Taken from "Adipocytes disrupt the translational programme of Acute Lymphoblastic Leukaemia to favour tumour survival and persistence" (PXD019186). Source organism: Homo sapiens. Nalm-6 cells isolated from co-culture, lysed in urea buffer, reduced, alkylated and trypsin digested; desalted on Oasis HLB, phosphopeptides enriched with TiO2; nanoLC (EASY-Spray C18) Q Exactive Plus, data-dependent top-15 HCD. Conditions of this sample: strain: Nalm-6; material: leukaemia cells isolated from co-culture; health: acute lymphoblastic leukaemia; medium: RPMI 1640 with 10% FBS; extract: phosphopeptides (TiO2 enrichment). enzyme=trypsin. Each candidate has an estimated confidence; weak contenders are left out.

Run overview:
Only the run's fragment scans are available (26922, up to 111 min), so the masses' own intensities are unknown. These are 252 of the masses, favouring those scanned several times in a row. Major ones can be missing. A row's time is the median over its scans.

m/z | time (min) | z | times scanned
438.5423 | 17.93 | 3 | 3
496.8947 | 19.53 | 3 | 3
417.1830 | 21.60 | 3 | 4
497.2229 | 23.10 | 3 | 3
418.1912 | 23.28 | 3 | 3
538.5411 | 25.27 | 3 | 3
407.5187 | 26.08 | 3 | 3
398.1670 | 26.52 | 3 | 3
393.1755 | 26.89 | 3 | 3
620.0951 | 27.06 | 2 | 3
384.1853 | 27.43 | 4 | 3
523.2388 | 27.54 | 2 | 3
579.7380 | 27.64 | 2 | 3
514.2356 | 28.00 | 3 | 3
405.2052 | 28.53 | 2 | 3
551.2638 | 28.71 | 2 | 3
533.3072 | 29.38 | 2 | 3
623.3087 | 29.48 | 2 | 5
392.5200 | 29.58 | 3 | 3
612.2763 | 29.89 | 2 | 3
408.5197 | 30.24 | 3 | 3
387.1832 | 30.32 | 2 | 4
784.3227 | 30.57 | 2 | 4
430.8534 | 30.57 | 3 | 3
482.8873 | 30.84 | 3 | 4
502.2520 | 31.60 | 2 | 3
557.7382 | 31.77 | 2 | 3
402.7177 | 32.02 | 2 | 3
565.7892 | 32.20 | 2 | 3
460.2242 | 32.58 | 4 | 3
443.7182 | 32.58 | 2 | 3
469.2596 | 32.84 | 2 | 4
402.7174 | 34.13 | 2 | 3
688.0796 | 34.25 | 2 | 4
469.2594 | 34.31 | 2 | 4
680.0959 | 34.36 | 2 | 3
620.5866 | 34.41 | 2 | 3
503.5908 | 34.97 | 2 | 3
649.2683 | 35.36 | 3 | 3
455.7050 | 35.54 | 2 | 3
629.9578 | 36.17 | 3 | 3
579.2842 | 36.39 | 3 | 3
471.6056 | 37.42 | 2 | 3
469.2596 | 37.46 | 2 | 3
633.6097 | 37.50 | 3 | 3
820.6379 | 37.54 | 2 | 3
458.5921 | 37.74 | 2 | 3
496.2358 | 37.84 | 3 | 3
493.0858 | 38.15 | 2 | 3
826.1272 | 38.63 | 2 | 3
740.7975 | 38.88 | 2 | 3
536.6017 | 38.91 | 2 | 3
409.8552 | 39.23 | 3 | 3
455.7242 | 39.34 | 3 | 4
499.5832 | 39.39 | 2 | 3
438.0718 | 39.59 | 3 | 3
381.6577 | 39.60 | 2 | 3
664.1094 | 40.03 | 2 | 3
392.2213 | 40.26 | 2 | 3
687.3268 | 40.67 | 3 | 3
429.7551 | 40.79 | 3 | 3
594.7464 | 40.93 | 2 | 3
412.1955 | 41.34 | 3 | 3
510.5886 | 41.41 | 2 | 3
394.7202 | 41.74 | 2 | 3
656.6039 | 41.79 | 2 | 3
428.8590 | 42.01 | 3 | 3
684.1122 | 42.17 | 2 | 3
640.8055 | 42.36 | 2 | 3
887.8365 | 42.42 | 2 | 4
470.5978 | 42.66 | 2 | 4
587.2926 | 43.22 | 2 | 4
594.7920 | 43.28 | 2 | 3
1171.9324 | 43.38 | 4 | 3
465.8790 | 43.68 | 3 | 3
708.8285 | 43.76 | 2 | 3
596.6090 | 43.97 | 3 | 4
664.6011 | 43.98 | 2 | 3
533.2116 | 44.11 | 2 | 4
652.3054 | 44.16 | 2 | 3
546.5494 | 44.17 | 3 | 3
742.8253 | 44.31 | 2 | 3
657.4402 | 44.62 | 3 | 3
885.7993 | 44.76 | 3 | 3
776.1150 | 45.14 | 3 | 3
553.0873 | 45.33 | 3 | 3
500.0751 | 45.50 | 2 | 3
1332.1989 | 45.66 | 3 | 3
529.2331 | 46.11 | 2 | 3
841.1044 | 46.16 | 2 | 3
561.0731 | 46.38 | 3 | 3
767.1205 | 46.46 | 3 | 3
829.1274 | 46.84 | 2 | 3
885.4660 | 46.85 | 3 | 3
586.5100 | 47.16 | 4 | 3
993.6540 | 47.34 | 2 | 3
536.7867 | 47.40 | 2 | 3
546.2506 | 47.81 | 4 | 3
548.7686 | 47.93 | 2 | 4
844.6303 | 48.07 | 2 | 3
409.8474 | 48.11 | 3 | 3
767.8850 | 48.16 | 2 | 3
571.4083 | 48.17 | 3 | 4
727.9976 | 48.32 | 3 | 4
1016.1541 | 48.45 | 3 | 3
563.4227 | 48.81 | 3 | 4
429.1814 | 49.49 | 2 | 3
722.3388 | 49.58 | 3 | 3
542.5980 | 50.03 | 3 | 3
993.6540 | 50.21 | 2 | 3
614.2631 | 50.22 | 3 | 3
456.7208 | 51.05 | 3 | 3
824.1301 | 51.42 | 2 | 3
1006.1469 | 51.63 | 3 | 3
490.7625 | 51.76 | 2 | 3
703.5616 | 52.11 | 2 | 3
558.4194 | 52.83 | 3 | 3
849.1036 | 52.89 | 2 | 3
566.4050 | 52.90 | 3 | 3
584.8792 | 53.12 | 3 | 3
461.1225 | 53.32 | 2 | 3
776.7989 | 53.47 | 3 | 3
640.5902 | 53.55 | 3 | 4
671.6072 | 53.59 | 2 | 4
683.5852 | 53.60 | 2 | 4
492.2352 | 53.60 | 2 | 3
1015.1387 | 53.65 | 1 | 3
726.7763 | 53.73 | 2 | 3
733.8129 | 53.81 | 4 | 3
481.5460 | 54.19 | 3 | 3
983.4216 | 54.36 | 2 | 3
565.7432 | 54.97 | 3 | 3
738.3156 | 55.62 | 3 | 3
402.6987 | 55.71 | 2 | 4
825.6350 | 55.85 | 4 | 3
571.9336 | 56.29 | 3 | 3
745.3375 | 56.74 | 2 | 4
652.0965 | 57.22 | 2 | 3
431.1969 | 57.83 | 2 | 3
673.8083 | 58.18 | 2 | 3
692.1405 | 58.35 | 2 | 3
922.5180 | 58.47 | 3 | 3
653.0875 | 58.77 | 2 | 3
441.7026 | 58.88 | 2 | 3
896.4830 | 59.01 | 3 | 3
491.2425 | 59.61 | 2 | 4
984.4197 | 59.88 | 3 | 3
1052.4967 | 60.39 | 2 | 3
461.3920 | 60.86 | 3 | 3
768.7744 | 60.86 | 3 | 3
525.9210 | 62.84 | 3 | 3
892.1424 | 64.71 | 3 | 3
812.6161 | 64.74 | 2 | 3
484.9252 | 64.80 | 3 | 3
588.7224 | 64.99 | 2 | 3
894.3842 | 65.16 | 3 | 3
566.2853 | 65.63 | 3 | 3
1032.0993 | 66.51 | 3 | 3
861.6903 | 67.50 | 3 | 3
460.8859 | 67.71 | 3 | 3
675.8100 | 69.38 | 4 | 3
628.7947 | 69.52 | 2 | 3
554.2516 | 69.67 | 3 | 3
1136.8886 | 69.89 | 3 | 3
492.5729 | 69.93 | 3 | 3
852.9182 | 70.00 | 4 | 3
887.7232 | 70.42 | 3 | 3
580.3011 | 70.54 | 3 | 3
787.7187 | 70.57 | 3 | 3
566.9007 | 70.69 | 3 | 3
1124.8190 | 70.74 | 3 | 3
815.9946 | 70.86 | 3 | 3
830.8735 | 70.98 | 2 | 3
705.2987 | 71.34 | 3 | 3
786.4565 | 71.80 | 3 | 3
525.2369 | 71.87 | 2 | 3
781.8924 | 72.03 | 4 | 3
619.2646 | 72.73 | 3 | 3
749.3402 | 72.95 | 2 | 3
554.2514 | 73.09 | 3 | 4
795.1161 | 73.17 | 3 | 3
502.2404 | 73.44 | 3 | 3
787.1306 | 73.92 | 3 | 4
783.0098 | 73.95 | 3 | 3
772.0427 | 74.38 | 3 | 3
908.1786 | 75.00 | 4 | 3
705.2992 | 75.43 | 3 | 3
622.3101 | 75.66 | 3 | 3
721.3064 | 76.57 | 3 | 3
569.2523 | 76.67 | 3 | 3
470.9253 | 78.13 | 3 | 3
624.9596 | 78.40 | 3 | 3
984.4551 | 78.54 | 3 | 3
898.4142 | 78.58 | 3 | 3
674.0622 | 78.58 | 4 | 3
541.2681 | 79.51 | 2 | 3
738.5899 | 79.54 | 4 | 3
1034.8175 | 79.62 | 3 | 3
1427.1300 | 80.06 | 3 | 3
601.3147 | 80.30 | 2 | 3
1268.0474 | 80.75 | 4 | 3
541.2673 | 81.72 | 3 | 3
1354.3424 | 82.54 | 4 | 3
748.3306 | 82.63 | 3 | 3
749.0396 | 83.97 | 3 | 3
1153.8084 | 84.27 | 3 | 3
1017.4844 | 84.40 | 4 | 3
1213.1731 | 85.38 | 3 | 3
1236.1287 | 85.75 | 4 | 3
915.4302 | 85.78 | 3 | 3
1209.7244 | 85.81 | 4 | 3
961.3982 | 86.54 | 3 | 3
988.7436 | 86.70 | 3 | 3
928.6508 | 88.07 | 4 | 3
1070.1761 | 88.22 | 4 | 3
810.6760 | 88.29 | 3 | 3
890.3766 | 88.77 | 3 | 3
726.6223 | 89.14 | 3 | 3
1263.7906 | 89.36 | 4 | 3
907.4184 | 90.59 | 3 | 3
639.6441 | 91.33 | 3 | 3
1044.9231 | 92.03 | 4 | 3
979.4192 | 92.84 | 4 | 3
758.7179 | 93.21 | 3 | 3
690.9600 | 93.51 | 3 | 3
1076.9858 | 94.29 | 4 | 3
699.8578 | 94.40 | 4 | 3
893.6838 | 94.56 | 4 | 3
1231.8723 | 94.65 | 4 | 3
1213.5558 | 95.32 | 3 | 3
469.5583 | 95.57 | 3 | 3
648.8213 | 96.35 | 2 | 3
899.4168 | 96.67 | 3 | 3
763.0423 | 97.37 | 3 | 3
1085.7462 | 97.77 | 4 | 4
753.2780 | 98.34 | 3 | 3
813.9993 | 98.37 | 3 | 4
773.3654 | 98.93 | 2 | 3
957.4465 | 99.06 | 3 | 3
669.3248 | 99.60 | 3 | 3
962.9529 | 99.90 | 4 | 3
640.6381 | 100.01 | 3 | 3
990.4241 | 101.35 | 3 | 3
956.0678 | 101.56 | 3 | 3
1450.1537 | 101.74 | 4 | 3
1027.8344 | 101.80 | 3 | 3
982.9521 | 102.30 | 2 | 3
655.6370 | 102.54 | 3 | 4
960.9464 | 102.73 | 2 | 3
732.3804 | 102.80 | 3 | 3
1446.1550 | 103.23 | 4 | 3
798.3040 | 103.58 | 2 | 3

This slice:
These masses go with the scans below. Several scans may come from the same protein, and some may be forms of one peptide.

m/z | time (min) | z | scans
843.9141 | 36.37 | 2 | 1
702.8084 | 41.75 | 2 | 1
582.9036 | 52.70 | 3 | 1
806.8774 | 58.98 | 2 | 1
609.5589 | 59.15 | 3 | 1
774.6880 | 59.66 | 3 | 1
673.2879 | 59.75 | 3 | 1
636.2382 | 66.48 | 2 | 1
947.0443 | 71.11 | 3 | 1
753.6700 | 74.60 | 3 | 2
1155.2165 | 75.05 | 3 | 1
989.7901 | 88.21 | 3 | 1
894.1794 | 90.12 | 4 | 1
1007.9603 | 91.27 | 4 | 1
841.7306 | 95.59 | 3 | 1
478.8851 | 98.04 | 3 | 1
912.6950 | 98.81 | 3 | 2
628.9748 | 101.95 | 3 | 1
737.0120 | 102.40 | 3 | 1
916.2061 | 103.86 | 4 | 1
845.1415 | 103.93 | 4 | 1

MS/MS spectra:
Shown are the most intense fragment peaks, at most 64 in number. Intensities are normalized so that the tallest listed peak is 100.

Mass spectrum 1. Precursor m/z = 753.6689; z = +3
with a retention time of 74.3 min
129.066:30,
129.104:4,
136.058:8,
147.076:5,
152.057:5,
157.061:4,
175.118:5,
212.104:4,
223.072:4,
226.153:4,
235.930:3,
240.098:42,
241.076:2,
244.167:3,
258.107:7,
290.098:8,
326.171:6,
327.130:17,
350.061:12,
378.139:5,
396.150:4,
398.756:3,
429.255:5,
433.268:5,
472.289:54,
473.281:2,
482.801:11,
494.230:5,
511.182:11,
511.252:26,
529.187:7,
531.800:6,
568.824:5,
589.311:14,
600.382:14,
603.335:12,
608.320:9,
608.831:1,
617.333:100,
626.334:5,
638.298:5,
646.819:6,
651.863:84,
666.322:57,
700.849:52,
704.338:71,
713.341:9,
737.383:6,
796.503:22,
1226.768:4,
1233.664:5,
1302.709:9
Peptide: EQSSDLTPS(ph)GDVS(ph)PVKPLSR (confidence 85%); else EQSSDLT(ph)PSGDVS(ph)PVKPLSR (confidence 10%)
The peaks do not settle the modification site.
From: Microprocessor complex subunit DGCR8 (DGCR8, Q8WYQ5)
Peak assignments (best match):
| m/z | ion |
|---|---|
| 175.118 | y1 |
| 240.098 | b2-H2O |
| 258.107 | b2 |
| 290.098 | int(SSD) |
| 327.130 | b3-H2O |
| 398.756 | y7++ |
| 433.268 | y8-H3PO4++ |
| 472.289 | y4 |
| 482.801 | y9-H3PO4++ |
| 529.187 | b5-H2O |
| 568.824 | y11-H3PO4++ |
| 600.382 | y5 |
| 700.849 | y13-H3PO4++ |
| 796.503 | y7 |

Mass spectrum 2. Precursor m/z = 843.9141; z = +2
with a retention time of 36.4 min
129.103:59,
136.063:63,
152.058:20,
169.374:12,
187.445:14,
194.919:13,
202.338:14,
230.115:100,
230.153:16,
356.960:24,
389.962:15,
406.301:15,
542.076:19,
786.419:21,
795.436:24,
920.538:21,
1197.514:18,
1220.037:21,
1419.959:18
Peptide: no peptide assigned

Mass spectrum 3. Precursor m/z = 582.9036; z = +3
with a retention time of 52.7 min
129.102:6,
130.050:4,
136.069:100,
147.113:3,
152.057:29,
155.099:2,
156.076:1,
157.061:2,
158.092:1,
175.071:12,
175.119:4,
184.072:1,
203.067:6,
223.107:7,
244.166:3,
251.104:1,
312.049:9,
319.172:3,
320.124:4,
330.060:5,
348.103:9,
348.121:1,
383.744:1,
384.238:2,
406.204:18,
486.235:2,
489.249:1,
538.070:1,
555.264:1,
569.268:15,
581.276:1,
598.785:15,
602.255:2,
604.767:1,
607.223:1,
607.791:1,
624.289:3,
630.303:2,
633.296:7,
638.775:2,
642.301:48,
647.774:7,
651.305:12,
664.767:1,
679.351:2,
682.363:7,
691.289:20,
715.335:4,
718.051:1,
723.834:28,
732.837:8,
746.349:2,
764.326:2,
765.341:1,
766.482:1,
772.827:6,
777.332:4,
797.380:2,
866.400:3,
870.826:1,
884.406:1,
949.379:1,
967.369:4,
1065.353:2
Peptide: DSYSSS(ph)RSDLYSSGR (confidence 75%); else DSYSS(ph)SRSDLYSSGR (confidence 15%); else DSYSSSRS(ph)DLYSSGR (confidence 10%)
The peaks do not settle the modification site.
From: RNA-binding motif protein, X chromosome (RBMX, P38159)
Peak assignments (best match):
| m/z | ion |
|---|---|
| 158.092 | y1-NH3 |
| 175.071 | a2 |
| 175.119 | y1 |
| 203.067 | b2 |
| 223.107 | int(SY-CO) |
| 251.104 | int(SY) |
| 319.172 | y3 |
| 348.121 | b3-H2O |
| 406.204 | y4 |
| 555.264 | y10-H3PO4++ |
| 569.268 | y5 |
| 598.785 | y11-H3PO4++ |
| 638.775 | y11-H2O++ |
| 642.301 | y12-H3PO4++ |
| 647.774 | y11++ |
| 691.289 | y12++ |
| 723.834 | y13-H3PO4++ |
| 772.827 | y13++ |
| 797.380 | y7 |
| 866.400 | y8-H2O |
| 884.406 | y8 |
| 967.369 | b9-H3PO4 |
| 1065.353 | b9 |

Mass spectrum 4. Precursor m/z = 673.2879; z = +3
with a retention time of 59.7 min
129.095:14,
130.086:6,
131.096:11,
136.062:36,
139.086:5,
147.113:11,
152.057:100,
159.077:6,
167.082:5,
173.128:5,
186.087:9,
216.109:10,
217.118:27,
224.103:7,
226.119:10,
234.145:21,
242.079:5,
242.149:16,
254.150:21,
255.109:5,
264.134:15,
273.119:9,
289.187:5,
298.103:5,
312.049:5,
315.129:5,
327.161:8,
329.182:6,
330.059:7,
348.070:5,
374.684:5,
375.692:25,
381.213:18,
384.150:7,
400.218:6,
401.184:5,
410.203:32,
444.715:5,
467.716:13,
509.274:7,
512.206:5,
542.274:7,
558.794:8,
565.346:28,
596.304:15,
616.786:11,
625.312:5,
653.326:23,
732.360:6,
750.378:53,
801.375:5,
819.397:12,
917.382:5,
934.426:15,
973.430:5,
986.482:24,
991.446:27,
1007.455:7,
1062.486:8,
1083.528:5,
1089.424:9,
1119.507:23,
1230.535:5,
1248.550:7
Peptide: ASLQSGQEGAGDS(ph)PGSQFSK (confidence 99%)
From: Forkhead box protein O1 (FOXO1, Q12778)
Peak assignments:
| m/z | ion |
|---|---|
| 130.086 | y1-NH3 |
| 147.113 | y1 |
| 159.077 | b2 |
| 186.087 | int(GQ) |
| 217.118 | y2-NH3 |
| 234.145 | y2 |
| 242.149 | int(LQ) |
| 254.150 | b3-H2O |
| 255.109 | int(QSG-H2O) |
| 273.119 | int(QSG) |
| 315.129 | int(GQE) |
| 329.182 | int(SLQ) |
| 375.692 | y7++ |
| 381.213 | y3 |
| 400.218 | b4 |
| 410.203 | y8-H3PO4++ |
| 467.716 | y9-H3PO4++ |
| 509.274 | y4 |
| 596.304 | y5 |
| 653.326 | y6 |
| 732.360 | y7-H2O |
| 750.378 | y7 |
| 801.375 | b8 |
| 819.397 | y8-H3PO4 |
| 917.382 | y8 |
| 934.426 | y9-H3PO4 |
| 991.446 | y10-H3PO4 |
| 1062.486 | y11-H3PO4 |
| 1089.424 | y10 |
| 1119.507 | y12-H3PO4 |
| 1248.550 | y13-H3PO4 |

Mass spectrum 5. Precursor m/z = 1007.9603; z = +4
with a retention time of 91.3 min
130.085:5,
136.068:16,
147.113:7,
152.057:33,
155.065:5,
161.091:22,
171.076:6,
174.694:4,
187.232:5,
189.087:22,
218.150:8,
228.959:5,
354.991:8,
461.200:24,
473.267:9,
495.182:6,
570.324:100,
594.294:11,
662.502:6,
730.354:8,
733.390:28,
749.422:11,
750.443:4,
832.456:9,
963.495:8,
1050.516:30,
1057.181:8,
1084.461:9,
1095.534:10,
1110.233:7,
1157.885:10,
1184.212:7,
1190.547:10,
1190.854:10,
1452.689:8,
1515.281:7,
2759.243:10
Peptide: TSSNASTISGRLS(ph)PIMTEQDDLGEGDVHSMVYPPSAAK (confidence 55%); else TSSNASTIS(ph)GRLSPIMTEQDDLGEGDVHSMVYPPSAAK (confidence 10%); else TSSNASTISGRLSPIMT(ph)EQDDLGEGDVHSMVYPPSAAK (confidence 5%); else TSSNAST(ph)ISGRLSPIMTEQDDLGEGDVHSMVYPPSAAK (confidence 5%); else anything else (confidence 25%)
The peaks do not settle the modification site.
From: Forkhead box protein O1 (FOXO1, Q12778)
Peak assignments (best match):
| m/z | ion |
|---|---|
| 130.085 | y1-NH3 |
| 147.113 | y1 |
| 161.091 | a2 |
| 171.076 | b2-H2O |
| 189.087 | b2 |
| 218.150 | y2 |
| 461.200 | b5 |
| 473.267 | y5 |
| 570.324 | y6 |
| 594.294 | y11++ |
| 733.390 | y7 |
| 832.456 | y8 |
| 963.495 | y9 |
| 1050.516 | y10 |

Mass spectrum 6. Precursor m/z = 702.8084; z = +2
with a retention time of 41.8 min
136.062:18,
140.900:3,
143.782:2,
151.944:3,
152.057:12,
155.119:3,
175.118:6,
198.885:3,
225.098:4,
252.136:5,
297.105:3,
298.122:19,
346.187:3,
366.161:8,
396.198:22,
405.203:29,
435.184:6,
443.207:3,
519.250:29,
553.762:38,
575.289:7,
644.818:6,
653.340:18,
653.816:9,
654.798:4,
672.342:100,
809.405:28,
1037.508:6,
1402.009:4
Peptide: ISS(ph)PMHPSAGGQR (confidence 98%)
From: Transcription elongation factor SPT5 (SUPT5H, O00267)
Peak assignments:
| m/z | ion |
|---|---|
| 175.118 | y1 |
| 366.161 | int(PMH) |
| 396.198 | y8-H2O++ |
| 405.203 | y8++ |
| 519.250 | y10++ |
| 553.762 | y11-H3PO4++ |
| 575.289 | y6 |
| 653.816 | prec-H3PO4++ |
| 672.342 | y7 |
| 809.405 | y8 |

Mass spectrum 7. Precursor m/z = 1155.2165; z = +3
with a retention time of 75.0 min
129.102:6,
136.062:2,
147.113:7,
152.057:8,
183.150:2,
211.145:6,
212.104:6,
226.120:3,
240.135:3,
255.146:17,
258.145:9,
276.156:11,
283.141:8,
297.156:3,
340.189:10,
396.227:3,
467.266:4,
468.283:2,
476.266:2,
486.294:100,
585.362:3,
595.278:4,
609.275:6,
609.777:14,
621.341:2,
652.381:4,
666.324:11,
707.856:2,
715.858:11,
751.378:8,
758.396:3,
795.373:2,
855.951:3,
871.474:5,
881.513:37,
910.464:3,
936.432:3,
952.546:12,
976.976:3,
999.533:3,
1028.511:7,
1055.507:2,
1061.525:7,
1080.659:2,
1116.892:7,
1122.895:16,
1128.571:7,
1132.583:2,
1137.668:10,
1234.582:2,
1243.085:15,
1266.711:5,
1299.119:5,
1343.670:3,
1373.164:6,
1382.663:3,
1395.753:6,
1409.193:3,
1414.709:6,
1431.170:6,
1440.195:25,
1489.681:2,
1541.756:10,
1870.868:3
Peptide: GPGAPGLAHLQESQAGS(ph)DTDVEEGKAPQAVPLEK (confidence 90%); else GPGAPGLAHLQESQAGSDT(ph)DVEEGKAPQAVPLEK (confidence 10%)
The peaks do not settle the modification site.
From: Mediator of DNA damage checkpoint protein 1 (MDC1, Q14676)
Peak assignments (best match):
| m/z | ion |
|---|---|
| 129.102 | y1-H2O |
| 147.113 | y1 |
| 183.150 | int(PL-CO) |
| 211.145 | int(PL) |
| 212.104 | b3 |
| 226.120 | int(PQ) |
| 255.146 | a4 |
| 258.145 | y2-H2O |
| 276.156 | y2 |
| 283.141 | b4 |
| 297.156 | int(APQ) |
| 340.189 | int(PLE) |
| 396.227 | int(PQAV) |
| 468.283 | y4-H2O |
| 476.266 | int(PGLAH) |
| 486.294 | y4 |
| 585.362 | y5 |
| 621.341 | b8 |
| 707.856 | b15++ |
| 758.396 | b9 |
| 855.951 | y16++ |
| 871.474 | b10 |
| 881.513 | y8 |
| 936.432 | b20-H3PO4++ |
| 952.546 | y9 |
| 999.533 | b11 |
| 1128.571 | b12 |
| 1137.668 | y11 |
| 1243.085 | b26-H3PO4++ |
| 1266.711 | y12 |
| 1343.670 | b14 |
| 1373.164 | y26-H3PO4++ |
| 1395.753 | y13 |
| 1414.709 | b15 |
| 1489.681 | b30++ |

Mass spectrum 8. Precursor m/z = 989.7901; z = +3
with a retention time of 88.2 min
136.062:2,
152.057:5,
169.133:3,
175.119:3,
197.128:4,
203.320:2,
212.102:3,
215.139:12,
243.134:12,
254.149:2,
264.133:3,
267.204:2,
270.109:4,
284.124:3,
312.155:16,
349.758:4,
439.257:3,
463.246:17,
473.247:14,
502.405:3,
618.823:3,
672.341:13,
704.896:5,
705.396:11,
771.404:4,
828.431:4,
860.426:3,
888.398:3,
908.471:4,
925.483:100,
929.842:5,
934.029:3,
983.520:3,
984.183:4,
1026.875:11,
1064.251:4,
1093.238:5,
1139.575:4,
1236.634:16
Peptide: ELLTSDS(ph)PPHNDIMTPVDPGVAQPNSR (confidence 50%); else ELLTSDSPPHNDIMT(ph)PVDPGVAQPNSR (confidence 20%); else ELLTS(ph)DSPPHNDIMTPVDPGVAQPNSR (confidence 10%); else ELLT(ph)SDSPPHNDIMTPVDPGVAQPNSR (confidence 5%)
The peaks do not settle the modification site.
From: Forkhead box protein O1 (FOXO1, Q12778)
Peak assignments (best match):
| m/z | ion |
|---|---|
| 169.133 | int(PV-CO) |
| 175.119 | y1 |
| 197.128 | int(PV) |
| 212.102 | int(PN) |
| 215.139 | a2 |
| 243.134 | b2 |
| 254.149 | int(PGV) |
| 270.109 | int(DPG) |
| 312.155 | int(PVD) |
| 439.257 | b4-H2O |
| 463.246 | y9++ |
| 473.247 | y4 |
| 618.823 | y12++ |
| 672.341 | y6 |
| 771.404 | y7 |
| 828.431 | y8 |
| 925.483 | y9 |
| 1139.575 | y11 |
| 1236.634 | y12 |

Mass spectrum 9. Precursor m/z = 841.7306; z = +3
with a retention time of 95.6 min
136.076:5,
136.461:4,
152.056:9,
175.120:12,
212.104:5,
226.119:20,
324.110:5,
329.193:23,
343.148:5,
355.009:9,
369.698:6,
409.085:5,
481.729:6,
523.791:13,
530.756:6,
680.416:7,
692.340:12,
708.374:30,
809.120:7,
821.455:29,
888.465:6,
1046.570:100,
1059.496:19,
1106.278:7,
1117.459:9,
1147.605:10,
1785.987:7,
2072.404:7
Peptide: EQTLHT(ph)PVMMQTPQLTSTIMR (confidence 65%); else EQT(ph)LHTPVMMQTPQLTSTIMR (confidence 20%); else anything else (confidence 15%)
The peaks do not settle the modification site.
From: Cohesin subunit SA-2 (STAG2, Q8N3U4)
Peak assignments (best match):
| m/z | ion |
|---|---|
| 175.120 | y1 |
| 226.119 | int(PQ) |
| 523.791 | y9++ |
| 692.340 | b6-H3PO4 |
| 708.374 | y6 |
| 821.455 | y7 |
| 888.465 | b8-H3PO4 |
| 1046.570 | y9 |
| 1117.459 | b9 |
| 1147.605 | y10 |

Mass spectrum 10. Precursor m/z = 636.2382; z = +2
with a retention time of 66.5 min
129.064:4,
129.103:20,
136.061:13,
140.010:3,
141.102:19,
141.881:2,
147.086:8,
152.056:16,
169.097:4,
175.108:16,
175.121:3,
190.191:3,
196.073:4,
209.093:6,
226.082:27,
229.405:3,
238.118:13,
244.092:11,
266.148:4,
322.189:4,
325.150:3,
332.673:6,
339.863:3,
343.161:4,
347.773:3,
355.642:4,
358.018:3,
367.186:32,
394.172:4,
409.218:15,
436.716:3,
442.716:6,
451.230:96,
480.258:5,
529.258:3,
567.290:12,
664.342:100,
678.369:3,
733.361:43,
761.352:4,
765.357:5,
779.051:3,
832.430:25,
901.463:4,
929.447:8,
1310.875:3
Peptide: SS(ph)SVS(ph)PSASFR (confidence 50%); else S(ph)SSVS(ph)PSASFR (confidence 35%); else SSS(ph)VS(ph)PSASFR (confidence 15%)
The peaks do not settle the modification site.
From: Transducin-like enhancer protein 4 (TLE4, Q04727)
Peak assignments (best match):
| m/z | ion |
|---|---|
| 175.121 | y1 |
| 244.092 | b3-H3PO4 |
| 322.189 | y2 |
| 332.673 | y6++ |
| 343.161 | b4-H3PO4 |
| 367.186 | y7-H3PO4++ |
| 409.218 | y3 |
| 480.258 | y4 |
| 567.290 | y5 |
| 664.342 | y6 |
| 733.361 | y7-H3PO4 |
| 832.430 | y8-H3PO4 |

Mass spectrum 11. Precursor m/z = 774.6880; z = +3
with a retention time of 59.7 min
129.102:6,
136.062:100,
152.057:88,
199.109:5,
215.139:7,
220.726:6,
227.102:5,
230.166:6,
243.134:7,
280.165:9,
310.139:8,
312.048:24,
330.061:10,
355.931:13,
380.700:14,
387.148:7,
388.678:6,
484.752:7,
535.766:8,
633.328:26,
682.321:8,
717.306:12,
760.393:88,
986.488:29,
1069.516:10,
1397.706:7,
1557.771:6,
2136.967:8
Peptide: LEPSTSTDQPVT(ph)PEPTSQATR (confidence 90%)
From: Mediator of DNA damage checkpoint protein 1 (MDC1, Q14676)
Peak assignments:
| m/z | ion |
|---|---|
| 215.139 | a2 |
| 243.134 | b2 |
| 380.700 | y7++ |
| 633.328 | y12-H3PO4++ |
| 682.321 | y12++ |
| 760.393 | y7 |
| 986.488 | y9 |
| 1069.516 | y10-H3PO4 |

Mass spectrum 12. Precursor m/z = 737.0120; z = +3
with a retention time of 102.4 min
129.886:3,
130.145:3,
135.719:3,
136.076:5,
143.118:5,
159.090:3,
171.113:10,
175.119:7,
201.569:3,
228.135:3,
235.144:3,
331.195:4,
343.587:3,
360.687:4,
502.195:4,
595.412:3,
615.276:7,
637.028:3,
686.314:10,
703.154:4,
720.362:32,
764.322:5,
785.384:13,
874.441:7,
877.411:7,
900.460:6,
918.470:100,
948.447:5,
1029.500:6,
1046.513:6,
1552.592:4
Peptide: VY(ph)SSSEFLAVQPTPTFAER (confidence 25%); else VYSSS(ph)EFLAVQPTPTFAER (confidence 15%); else VYSS(ph)SEFLAVQPTPTFAER (confidence 10%); else VYS(ph)SSEFLAVQPTPTFAER (confidence 10%); else anything else (confidence 40%)
The peaks do not settle the modification site.
From: Microtubule-associated serine/threonine-protein kinase 3 (MAST3, O60307), if the peptide is right
Peak assignments (best match):
| m/z | ion |
|---|---|
| 136.076 | immonium Y |
| 143.118 | int(AV-CO) |
| 171.113 | int(AV) |
| 175.119 | y1 |
| 228.135 | int(VQ) |
| 360.687 | y6++ |
| 720.362 | y6 |
| 900.460 | y8-H2O |
| 918.470 | y8 |
| 1029.500 | y9-NH3 |
| 1046.513 | y9 |

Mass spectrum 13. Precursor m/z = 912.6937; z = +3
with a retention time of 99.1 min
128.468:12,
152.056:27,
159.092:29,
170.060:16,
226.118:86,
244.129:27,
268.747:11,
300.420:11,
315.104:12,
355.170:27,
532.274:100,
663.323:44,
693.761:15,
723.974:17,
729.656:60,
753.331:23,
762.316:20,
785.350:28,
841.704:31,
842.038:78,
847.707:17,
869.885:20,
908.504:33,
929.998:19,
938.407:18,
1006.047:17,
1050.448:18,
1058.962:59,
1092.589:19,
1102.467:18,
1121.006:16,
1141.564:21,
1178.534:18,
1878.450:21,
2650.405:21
Peptide: WPAS(ph)PGSHS(ph)NDDFDNWSTFRPR (confidence 90%)
From: Forkhead box protein O1 (FOXO1, Q12778)
Peak assignments:
| m/z | ion |
|---|---|
| 159.092 | immonium W |
| 355.170 | b3 |
| 532.274 | y8++ |
| 663.323 | y10++ |
| 869.885 | y14-H3PO4++ |
| 938.407 | y15-H3PO4++ |
| 1058.962 | y18-H3PO4++ |

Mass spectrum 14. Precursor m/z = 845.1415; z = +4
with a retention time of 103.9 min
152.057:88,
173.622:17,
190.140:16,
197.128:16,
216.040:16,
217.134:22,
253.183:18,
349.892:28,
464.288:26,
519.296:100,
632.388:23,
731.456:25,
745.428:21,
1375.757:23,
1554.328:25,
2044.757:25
Peptide: AQPFGFIDS(ph)DTDAEEERIPAT(ph)PVVIPM(ox)KK (confidence 35%); else AQPFGFIDSDT(ph)DAEEERIPAT(ph)PVVIPM(ox)KK (confidence 20%); else AQPFGFIDS(ph)DT(ph)DAEEERIPATPVVIPM(ox)KK (confidence 5%); else anything else (confidence 40%)
The peaks do not settle the modification site.
From: Mediator of DNA damage checkpoint protein 1 (MDC1, Q14676), if the peptide is right
Peak assignments (best match):
| m/z | ion |
|---|---|
| 464.288 | y8++ |
| 519.296 | y4 |
| 632.388 | y5 |
| 731.456 | y6 |

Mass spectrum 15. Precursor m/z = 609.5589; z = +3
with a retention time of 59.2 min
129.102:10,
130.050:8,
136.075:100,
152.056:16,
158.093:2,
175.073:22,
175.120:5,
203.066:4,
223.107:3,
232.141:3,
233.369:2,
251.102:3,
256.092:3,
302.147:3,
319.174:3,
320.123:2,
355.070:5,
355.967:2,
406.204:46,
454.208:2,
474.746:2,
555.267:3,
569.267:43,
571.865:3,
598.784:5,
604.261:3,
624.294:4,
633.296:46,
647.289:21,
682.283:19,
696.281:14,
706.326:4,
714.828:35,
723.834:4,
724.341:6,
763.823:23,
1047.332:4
Peptide: DSYS(ph)SSRS(ph)DLYSSGR (confidence 50%); else DSYS(ph)SS(ph)RSDLYSSGR (confidence 40%)
The peaks do not settle the modification site.
From: RNA-binding motif protein, X chromosome (RBMX, P38159)
Peak assignments (best match):
| m/z | ion |
|---|---|
| 136.075 | immonium Y |
| 158.093 | y1-NH3 |
| 175.073 | a2 |
| 175.120 | y1 |
| 203.066 | b2 |
| 223.107 | int(SY-CO) |
| 232.141 | y2 |
| 251.102 | int(SY) |
| 302.147 | y3-NH3 |
| 319.174 | y3 |
| 406.204 | y4 |
| 555.267 | y10-H3PO4++ |
| 569.267 | y5 |
| 598.784 | y11-H3PO4++ |
| 604.261 | y10++ |
| 682.283 | y12-H3PO4++ |
| 763.823 | y13-H3PO4++ |

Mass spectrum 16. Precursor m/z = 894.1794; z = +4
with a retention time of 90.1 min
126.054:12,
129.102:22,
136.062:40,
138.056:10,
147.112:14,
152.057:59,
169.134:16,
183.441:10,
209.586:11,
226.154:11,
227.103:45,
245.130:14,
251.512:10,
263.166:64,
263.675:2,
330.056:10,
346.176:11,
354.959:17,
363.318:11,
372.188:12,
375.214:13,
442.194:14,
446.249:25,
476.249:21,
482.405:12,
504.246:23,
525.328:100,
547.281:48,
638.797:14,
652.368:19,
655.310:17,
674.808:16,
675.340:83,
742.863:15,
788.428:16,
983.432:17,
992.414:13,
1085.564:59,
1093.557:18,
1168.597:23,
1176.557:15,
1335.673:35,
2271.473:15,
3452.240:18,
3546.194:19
Peptide: TPKPVEPAASDLEPFTPTDQSVT(ph)PEAIAQGGQSK (confidence 65%); else TPKPVEPAASDLEPFT(ph)PTDQSVTPEAIAQGGQSK (confidence 15%); else TPKPVEPAASDLEPFTPTDQS(ph)VTPEAIAQGGQSK (confidence 5%); else anything else (confidence 15%)
The peaks do not settle the modification site.
From: Mediator of DNA damage checkpoint protein 1 (MDC1, Q14676)
Peak assignments (best match):
| m/z | ion |
|---|---|
| 129.102 | y1-H2O |
| 147.112 | y1 |
| 346.176 | int(PFT) |
| 375.214 | b7++ |
| 442.194 | int(PTDQ) |
| 446.249 | b9++ |
| 476.249 | y5 |
| 547.281 | b11++ |
| 652.368 | b6 |
| 674.808 | y13-NH3++ |
| 675.340 | y7 |
| 788.428 | y8 |
| 1085.564 | y11 |
| 1093.557 | b11 |
| 1168.597 | y12-H3PO4 |
| 1335.673 | b13 |

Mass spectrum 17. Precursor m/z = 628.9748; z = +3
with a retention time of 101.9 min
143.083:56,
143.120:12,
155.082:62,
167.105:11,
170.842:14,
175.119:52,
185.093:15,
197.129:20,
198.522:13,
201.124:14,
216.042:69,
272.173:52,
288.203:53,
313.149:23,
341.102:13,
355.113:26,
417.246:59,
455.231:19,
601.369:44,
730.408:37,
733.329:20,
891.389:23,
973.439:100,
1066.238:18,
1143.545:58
Peptide: AAVPSGASTGIY(ph)EALELR (confidence 90%)
From: Alpha-enolase (ENO1, P06733) (or a close relative)
Peak assignments:
| m/z | ion |
|---|---|
| 143.083 | b2 |
| 175.119 | y1 |
| 185.093 | int(PS) |
| 197.129 | int(VP) |
| 216.042 | immonium Y(ph) |
| 288.203 | y2 |
| 313.149 | int(PSGA) |
| 417.246 | y3 |
| 601.369 | y5 |
| 730.408 | y6 |
| 973.439 | y7 |
| 1143.545 | y9 |

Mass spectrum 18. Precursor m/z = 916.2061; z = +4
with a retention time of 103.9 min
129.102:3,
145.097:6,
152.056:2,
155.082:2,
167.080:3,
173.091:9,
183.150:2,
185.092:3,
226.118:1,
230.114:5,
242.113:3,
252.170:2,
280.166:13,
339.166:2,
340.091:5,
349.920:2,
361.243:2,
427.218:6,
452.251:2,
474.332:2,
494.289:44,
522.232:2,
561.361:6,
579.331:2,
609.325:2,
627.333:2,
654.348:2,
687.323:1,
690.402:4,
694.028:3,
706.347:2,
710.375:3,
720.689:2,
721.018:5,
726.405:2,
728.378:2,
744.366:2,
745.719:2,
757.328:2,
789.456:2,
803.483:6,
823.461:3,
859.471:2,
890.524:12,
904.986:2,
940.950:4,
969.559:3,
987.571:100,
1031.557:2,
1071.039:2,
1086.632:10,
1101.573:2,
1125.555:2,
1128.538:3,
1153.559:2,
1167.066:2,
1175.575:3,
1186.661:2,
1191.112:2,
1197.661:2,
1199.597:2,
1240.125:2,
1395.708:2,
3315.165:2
Peptide: TAS(ph)PLPLRPDAPVEKS(ph)PEETATQVPSLESLTLK (confidence 70%); else TAS(ph)PLPLRPDAPVEKSPEET(ph)ATQVPSLESLTLK (confidence 15%); else TAS(ph)PLPLRPDAPVEKSPEETAT(ph)QVPSLESLTLK (confidence 10%)
The peaks do not settle the modification site.
From: Chromodomain-helicase-DNA-binding protein 8 (CHD8, Q9HCK8)
Peak assignments (best match):
| m/z | ion |
|---|---|
| 129.102 | y1-H2O |
| 145.097 | a2 |
| 155.082 | b2-H2O |
| 167.080 | int(PS-H2O) |
| 173.091 | b2 |
| 185.092 | int(PS) |
| 230.114 | int(TQ) |
| 242.113 | b3-H3PO4 |
| 339.166 | b4-H3PO4 |
| 340.091 | b3 |
| 361.243 | y3 |
| 427.218 | int(PSLE) |
| 452.251 | b5-H3PO4 |
| 474.332 | y4 |
| 494.289 | y9++ |
| 561.361 | y5 |
| 627.333 | int(PSLESL) |
| 690.402 | y6 |
| 803.483 | y7 |
| 890.524 | y8 |
| 969.559 | y9-H2O |
| 987.571 | y9 |
| 1086.632 | y10 |
| 1125.555 | y20-NH3++ |
| 1128.538 | b10 |
| 1175.575 | b22-H3PO4++ |
| 1197.661 | y11-NH3 |
| 1199.597 | b11 |
| 1395.708 | b13 |

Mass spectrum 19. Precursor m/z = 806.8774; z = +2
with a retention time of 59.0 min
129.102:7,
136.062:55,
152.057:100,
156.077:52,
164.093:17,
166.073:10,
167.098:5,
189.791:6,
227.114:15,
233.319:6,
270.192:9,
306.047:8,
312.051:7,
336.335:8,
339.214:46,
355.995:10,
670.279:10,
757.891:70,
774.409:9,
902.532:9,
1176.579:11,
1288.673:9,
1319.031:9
Peptide: RLS(ph)PAPQLGPSSDAH (confidence 90%)
From: SUN domain-containing protein 2 (SUN2, Q9UH99)
Peak assignments:
| m/z | ion |
|---|---|
| 156.077 | y1 |
| 227.114 | y2 |
| 270.192 | b2 |
| 339.214 | b3-H3PO4 |
| 670.279 | y7 |
| 757.891 | prec-H3PO4++ |
| 902.532 | b9-H3PO4 |
| 1176.579 | y12 |
| 1288.673 | b13-H3PO4 |

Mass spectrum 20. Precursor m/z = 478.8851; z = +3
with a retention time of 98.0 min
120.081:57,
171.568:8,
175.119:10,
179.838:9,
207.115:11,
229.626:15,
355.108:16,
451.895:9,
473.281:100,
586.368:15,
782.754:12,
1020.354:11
Peptide: S(ph)FSADNFIGIQR (confidence 50%); else SFS(ph)ADNFIGIQR (confidence 40%)
The peaks do not settle the modification site.
From: Cyclin-Y-like protein 1 (CCNYL1, Q8N7R7)
Peak assignments (best match):
| m/z | ion |
|---|---|
| 120.081 | immonium F |
| 175.119 | y1 |
| 473.281 | y4 |
| 586.368 | y5 |

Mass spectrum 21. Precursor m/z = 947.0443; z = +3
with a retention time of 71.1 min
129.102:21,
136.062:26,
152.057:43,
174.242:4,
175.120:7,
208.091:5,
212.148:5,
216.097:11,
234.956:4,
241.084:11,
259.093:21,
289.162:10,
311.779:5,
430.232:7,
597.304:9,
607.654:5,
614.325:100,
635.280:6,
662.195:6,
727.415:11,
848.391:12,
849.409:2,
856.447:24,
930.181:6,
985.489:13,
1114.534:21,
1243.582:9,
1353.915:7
Peptide: SQT(ph)TTERDS(ph)DTDVEEEELPVENR (confidence 10%); else SQTT(ph)TERDS(ph)DTDVEEEELPVENR (confidence 10%); else SQTTT(ph)ERDS(ph)DTDVEEEELPVENR (confidence 10%); else SQT(ph)TTERDSDT(ph)DVEEEELPVENR (confidence 10%); else anything else (confidence 60%)
The peaks do not settle the modification site.
From: Mediator of DNA damage checkpoint protein 1 (MDC1, Q14676), if the peptide is right
Peak assignments (best match):
| m/z | ion |
|---|---|
| 175.120 | y1 |
| 216.097 | b2 |
| 241.084 | int(EE-H2O) |
| 259.093 | int(EE) |
| 289.162 | y2 |
| 597.304 | y5-NH3 |
| 614.325 | y5 |
| 727.415 | y6 |
| 856.447 | y7 |
| 985.489 | y8 |
| 1114.534 | y9 |
| 1243.582 | y10 |

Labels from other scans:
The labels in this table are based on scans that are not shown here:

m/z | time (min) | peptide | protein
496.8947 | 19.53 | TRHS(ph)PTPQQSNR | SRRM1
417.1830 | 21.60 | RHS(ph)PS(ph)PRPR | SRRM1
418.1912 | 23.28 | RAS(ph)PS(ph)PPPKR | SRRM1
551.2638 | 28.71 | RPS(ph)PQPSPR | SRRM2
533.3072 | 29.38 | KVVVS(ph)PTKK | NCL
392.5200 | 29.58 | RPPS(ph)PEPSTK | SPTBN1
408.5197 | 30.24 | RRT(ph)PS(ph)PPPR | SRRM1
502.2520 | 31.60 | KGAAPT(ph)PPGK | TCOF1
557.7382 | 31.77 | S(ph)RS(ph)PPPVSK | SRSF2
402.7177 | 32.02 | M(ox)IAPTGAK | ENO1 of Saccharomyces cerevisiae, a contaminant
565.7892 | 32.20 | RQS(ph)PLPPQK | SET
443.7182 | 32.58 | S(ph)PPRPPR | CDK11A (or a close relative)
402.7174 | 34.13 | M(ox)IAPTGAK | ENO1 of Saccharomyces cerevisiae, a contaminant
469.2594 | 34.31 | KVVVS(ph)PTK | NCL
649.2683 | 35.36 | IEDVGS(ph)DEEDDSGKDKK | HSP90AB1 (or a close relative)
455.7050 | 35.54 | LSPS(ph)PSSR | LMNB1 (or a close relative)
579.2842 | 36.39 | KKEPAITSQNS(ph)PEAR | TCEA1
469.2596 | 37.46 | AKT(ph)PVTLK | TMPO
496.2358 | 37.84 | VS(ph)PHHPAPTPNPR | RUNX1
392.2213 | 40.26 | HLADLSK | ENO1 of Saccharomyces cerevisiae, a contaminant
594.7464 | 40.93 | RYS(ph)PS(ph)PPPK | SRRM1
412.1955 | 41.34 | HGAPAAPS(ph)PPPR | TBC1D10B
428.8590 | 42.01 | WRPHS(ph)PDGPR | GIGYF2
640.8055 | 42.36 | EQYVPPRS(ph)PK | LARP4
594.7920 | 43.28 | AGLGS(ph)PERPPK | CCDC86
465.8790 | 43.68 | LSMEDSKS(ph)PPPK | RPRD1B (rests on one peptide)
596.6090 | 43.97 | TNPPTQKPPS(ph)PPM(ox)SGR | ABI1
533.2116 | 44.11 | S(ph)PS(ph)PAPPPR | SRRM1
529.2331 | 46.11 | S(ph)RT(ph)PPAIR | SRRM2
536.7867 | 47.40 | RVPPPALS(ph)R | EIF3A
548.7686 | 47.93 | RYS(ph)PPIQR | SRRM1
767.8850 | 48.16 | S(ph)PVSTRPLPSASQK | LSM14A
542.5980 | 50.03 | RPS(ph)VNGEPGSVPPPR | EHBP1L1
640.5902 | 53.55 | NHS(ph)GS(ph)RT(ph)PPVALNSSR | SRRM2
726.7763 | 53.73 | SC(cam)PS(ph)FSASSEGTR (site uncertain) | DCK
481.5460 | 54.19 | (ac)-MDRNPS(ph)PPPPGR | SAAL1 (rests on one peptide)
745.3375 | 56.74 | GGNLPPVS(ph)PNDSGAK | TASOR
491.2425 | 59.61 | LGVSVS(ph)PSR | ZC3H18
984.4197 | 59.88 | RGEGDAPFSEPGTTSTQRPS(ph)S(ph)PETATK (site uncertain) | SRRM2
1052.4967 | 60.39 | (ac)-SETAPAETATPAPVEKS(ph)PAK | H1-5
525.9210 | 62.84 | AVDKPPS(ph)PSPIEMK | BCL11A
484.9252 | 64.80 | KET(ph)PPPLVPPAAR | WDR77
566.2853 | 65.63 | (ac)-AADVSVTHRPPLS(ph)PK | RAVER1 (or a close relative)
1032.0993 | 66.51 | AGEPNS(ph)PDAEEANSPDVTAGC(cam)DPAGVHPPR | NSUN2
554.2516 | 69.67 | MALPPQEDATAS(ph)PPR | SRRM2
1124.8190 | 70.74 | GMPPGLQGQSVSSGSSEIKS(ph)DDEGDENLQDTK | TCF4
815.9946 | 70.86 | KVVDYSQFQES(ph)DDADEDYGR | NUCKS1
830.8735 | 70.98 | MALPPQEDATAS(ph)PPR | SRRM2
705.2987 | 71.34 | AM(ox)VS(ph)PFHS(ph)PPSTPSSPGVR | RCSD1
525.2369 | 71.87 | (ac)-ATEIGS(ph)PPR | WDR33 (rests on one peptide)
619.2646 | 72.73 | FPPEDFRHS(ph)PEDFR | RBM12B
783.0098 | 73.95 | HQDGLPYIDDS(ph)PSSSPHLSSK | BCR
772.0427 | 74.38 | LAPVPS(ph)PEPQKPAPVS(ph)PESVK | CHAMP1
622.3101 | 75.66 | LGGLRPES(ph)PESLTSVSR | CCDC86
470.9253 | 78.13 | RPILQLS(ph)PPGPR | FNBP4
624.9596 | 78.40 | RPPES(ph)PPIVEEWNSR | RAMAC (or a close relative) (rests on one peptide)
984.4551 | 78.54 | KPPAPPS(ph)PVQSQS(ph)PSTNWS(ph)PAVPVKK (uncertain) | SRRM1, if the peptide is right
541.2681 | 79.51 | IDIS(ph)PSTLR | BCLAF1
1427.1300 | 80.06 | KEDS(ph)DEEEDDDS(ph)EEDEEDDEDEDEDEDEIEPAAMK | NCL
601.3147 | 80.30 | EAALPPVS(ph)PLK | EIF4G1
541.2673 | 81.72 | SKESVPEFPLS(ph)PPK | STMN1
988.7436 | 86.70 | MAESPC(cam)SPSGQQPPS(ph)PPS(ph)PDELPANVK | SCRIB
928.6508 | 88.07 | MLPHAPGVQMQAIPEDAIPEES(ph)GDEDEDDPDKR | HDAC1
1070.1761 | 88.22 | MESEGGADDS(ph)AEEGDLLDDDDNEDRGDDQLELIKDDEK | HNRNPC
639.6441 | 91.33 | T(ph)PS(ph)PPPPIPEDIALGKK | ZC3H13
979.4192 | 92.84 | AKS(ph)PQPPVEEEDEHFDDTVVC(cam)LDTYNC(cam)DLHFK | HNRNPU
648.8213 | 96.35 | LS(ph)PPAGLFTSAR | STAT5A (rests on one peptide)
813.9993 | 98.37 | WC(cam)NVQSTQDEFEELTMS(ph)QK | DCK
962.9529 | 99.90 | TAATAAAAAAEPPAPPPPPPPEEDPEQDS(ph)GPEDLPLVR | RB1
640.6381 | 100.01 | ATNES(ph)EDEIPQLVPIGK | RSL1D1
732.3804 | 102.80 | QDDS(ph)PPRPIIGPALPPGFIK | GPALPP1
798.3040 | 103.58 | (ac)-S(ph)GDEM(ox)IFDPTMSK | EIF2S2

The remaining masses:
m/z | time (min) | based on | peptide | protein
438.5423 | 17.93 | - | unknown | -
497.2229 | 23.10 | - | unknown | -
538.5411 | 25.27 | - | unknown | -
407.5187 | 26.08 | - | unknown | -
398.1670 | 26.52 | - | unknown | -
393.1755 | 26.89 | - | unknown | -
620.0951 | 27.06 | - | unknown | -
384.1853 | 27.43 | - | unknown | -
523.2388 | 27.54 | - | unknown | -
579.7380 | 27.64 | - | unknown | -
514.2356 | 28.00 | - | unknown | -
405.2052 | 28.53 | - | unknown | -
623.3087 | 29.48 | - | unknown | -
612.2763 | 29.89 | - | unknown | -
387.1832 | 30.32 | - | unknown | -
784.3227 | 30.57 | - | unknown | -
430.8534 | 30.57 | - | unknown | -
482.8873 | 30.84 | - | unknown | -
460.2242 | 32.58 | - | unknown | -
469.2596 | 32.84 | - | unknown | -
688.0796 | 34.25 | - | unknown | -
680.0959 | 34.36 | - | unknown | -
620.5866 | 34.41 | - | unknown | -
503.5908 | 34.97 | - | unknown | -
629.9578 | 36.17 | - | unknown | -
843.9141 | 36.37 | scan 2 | unknown | -
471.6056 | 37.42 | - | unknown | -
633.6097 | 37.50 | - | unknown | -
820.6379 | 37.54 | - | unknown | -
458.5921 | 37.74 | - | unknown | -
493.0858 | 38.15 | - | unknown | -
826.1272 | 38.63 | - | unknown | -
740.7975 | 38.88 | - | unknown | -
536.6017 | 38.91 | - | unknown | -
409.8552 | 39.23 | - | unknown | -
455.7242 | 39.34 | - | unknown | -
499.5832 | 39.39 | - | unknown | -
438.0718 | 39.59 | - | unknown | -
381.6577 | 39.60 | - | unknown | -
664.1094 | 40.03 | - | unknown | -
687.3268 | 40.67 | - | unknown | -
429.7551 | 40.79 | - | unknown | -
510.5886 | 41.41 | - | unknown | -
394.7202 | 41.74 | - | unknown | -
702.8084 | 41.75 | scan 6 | ISS(ph)PMHPSAGGQR | SUPT5H
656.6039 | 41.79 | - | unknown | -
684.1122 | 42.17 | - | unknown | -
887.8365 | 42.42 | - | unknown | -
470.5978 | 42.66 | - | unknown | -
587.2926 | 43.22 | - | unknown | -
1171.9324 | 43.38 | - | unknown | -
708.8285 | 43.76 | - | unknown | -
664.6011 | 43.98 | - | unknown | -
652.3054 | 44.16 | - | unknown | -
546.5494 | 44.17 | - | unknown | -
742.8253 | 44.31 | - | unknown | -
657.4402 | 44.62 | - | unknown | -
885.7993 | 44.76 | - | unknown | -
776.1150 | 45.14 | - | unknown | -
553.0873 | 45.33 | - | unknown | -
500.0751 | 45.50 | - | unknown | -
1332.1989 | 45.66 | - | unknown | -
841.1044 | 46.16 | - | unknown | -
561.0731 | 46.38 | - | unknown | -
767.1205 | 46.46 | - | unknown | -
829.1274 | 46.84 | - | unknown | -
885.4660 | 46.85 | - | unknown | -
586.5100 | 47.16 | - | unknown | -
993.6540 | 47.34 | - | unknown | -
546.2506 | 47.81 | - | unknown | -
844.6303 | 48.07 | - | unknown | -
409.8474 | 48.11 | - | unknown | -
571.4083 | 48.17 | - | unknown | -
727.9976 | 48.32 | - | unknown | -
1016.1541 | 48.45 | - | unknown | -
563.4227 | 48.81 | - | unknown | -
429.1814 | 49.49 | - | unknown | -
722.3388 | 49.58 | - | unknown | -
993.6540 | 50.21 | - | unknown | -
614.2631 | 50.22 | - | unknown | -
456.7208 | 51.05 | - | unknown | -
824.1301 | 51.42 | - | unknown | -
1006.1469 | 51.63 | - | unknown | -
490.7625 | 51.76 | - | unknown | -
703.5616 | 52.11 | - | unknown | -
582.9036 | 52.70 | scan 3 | DSYSSS(ph)RSDLYSSGR (site uncertain) | RBMX
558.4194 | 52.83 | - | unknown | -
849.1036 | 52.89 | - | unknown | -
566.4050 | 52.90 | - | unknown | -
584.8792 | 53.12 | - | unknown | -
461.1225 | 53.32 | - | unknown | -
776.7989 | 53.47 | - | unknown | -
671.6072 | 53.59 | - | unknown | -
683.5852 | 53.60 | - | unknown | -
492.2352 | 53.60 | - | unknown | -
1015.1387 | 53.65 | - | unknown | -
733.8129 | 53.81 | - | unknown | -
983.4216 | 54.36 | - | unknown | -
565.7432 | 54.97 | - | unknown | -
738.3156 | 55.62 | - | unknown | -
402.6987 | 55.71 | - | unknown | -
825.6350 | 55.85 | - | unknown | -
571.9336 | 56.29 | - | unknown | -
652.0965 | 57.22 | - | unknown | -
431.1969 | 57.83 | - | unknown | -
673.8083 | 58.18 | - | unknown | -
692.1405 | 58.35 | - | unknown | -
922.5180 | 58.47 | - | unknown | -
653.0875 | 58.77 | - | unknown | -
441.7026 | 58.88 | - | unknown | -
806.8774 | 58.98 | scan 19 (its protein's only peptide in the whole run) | RLS(ph)PAPQLGPSSDAH | SUN2 (rests on one peptide)
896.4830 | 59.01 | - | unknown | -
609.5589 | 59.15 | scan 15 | DSYS(ph)SSRS(ph)DLYSSGR (site uncertain) | RBMX
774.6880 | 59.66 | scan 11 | LEPSTSTDQPVT(ph)PEPTSQATR | MDC1
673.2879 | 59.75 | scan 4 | ASLQSGQEGAGDS(ph)PGSQFSK | FOXO1
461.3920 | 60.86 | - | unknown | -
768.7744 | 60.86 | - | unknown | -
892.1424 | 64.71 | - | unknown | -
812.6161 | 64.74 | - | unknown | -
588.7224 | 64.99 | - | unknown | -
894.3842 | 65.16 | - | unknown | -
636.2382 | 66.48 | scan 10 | SS(ph)SVS(ph)PSASFR (site uncertain) | TLE4
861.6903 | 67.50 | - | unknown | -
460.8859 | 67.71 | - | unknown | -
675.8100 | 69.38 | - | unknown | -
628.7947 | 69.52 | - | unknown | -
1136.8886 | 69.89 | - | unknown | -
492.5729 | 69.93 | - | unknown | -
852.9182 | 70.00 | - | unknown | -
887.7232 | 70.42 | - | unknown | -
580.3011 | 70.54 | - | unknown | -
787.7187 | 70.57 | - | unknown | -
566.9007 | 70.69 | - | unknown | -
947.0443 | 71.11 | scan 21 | SQT(ph)TTERDS(ph)DTDVEEEELPVENR (only a guess) | MDC1, if the peptide is right
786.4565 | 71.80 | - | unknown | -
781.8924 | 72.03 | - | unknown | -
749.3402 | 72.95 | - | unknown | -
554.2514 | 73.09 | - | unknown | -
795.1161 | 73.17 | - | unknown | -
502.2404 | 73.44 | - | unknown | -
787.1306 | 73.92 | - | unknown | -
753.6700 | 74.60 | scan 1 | EQSSDLTPS(ph)GDVS(ph)PVKPLSR (site uncertain) | DGCR8
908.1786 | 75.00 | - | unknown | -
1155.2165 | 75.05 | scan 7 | GPGAPGLAHLQESQAGS(ph)DTDVEEGKAPQAVPLEK (site uncertain) | MDC1
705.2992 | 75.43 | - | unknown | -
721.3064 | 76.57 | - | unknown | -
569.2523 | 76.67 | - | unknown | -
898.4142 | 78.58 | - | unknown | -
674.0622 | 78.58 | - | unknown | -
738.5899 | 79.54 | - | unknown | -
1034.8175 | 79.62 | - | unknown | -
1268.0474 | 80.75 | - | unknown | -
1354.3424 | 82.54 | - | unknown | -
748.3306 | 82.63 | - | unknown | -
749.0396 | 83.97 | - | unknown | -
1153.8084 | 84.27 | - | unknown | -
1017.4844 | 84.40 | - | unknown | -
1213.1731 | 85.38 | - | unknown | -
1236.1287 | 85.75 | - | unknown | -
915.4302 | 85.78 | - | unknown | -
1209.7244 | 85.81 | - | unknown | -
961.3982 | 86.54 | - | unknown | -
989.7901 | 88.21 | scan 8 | ELLTSDS(ph)PPHNDIMTPVDPGVAQPNSR (site uncertain) | FOXO1
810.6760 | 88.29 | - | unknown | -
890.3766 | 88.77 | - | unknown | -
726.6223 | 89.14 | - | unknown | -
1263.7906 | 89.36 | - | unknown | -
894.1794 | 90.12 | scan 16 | TPKPVEPAASDLEPFTPTDQSVT(ph)PEAIAQGGQSK (site uncertain) | MDC1
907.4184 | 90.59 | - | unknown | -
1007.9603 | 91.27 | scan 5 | TSSNASTISGRLS(ph)PIMTEQDDLGEGDVHSMVYPPSAAK (site uncertain) | FOXO1
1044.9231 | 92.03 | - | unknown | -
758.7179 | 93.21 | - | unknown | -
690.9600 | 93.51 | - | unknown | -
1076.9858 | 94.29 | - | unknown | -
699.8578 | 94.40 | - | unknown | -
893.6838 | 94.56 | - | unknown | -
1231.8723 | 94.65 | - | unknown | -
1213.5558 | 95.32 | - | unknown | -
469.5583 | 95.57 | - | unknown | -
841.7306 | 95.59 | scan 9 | EQTLHT(ph)PVMMQTPQLTSTIMR (site uncertain) | STAG2
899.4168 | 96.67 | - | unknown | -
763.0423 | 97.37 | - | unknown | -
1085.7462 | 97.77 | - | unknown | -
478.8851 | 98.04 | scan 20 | S(ph)FSADNFIGIQR (site uncertain) | CCNYL1
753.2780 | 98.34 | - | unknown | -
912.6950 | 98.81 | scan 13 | WPAS(ph)PGSHS(ph)NDDFDNWSTFRPR | FOXO1
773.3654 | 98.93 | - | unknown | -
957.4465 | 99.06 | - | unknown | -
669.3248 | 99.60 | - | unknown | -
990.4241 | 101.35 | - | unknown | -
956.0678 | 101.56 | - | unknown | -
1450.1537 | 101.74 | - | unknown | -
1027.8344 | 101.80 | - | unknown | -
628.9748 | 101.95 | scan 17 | AAVPSGASTGIY(ph)EALELR | ENO1 (or a close relative)
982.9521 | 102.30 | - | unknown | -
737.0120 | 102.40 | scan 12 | VY(ph)SSSEFLAVQPTPTFAER (only a guess) | MAST3, if the peptide is right
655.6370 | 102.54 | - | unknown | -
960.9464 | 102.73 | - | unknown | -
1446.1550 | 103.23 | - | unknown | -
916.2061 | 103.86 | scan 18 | TAS(ph)PLPLRPDAPVEKS(ph)PEETATQVPSLESLTLK (site uncertain) | CHD8
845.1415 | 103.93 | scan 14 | AQPFGFIDS(ph)DTDAEEERIPAT(ph)PVVIPM(ox)KK (only a guess) | MDC1, if the peptide is right

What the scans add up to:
- Scans 4, 5, 8 and 13: 4 peptides of Forkhead box protein O1 (FOXO1, Q12778). These scans cover residues 275-354 and 464-490 of its 655 residues.
- Scans 7, 11 and 16: 3 peptides of Mediator of DNA damage checkpoint protein 1 (MDC1, Q14676). These scans cover residues 360-393, 1414-1434 and 1649-1682 of its 2089 residues. Scans 14 and 21 may belong here too.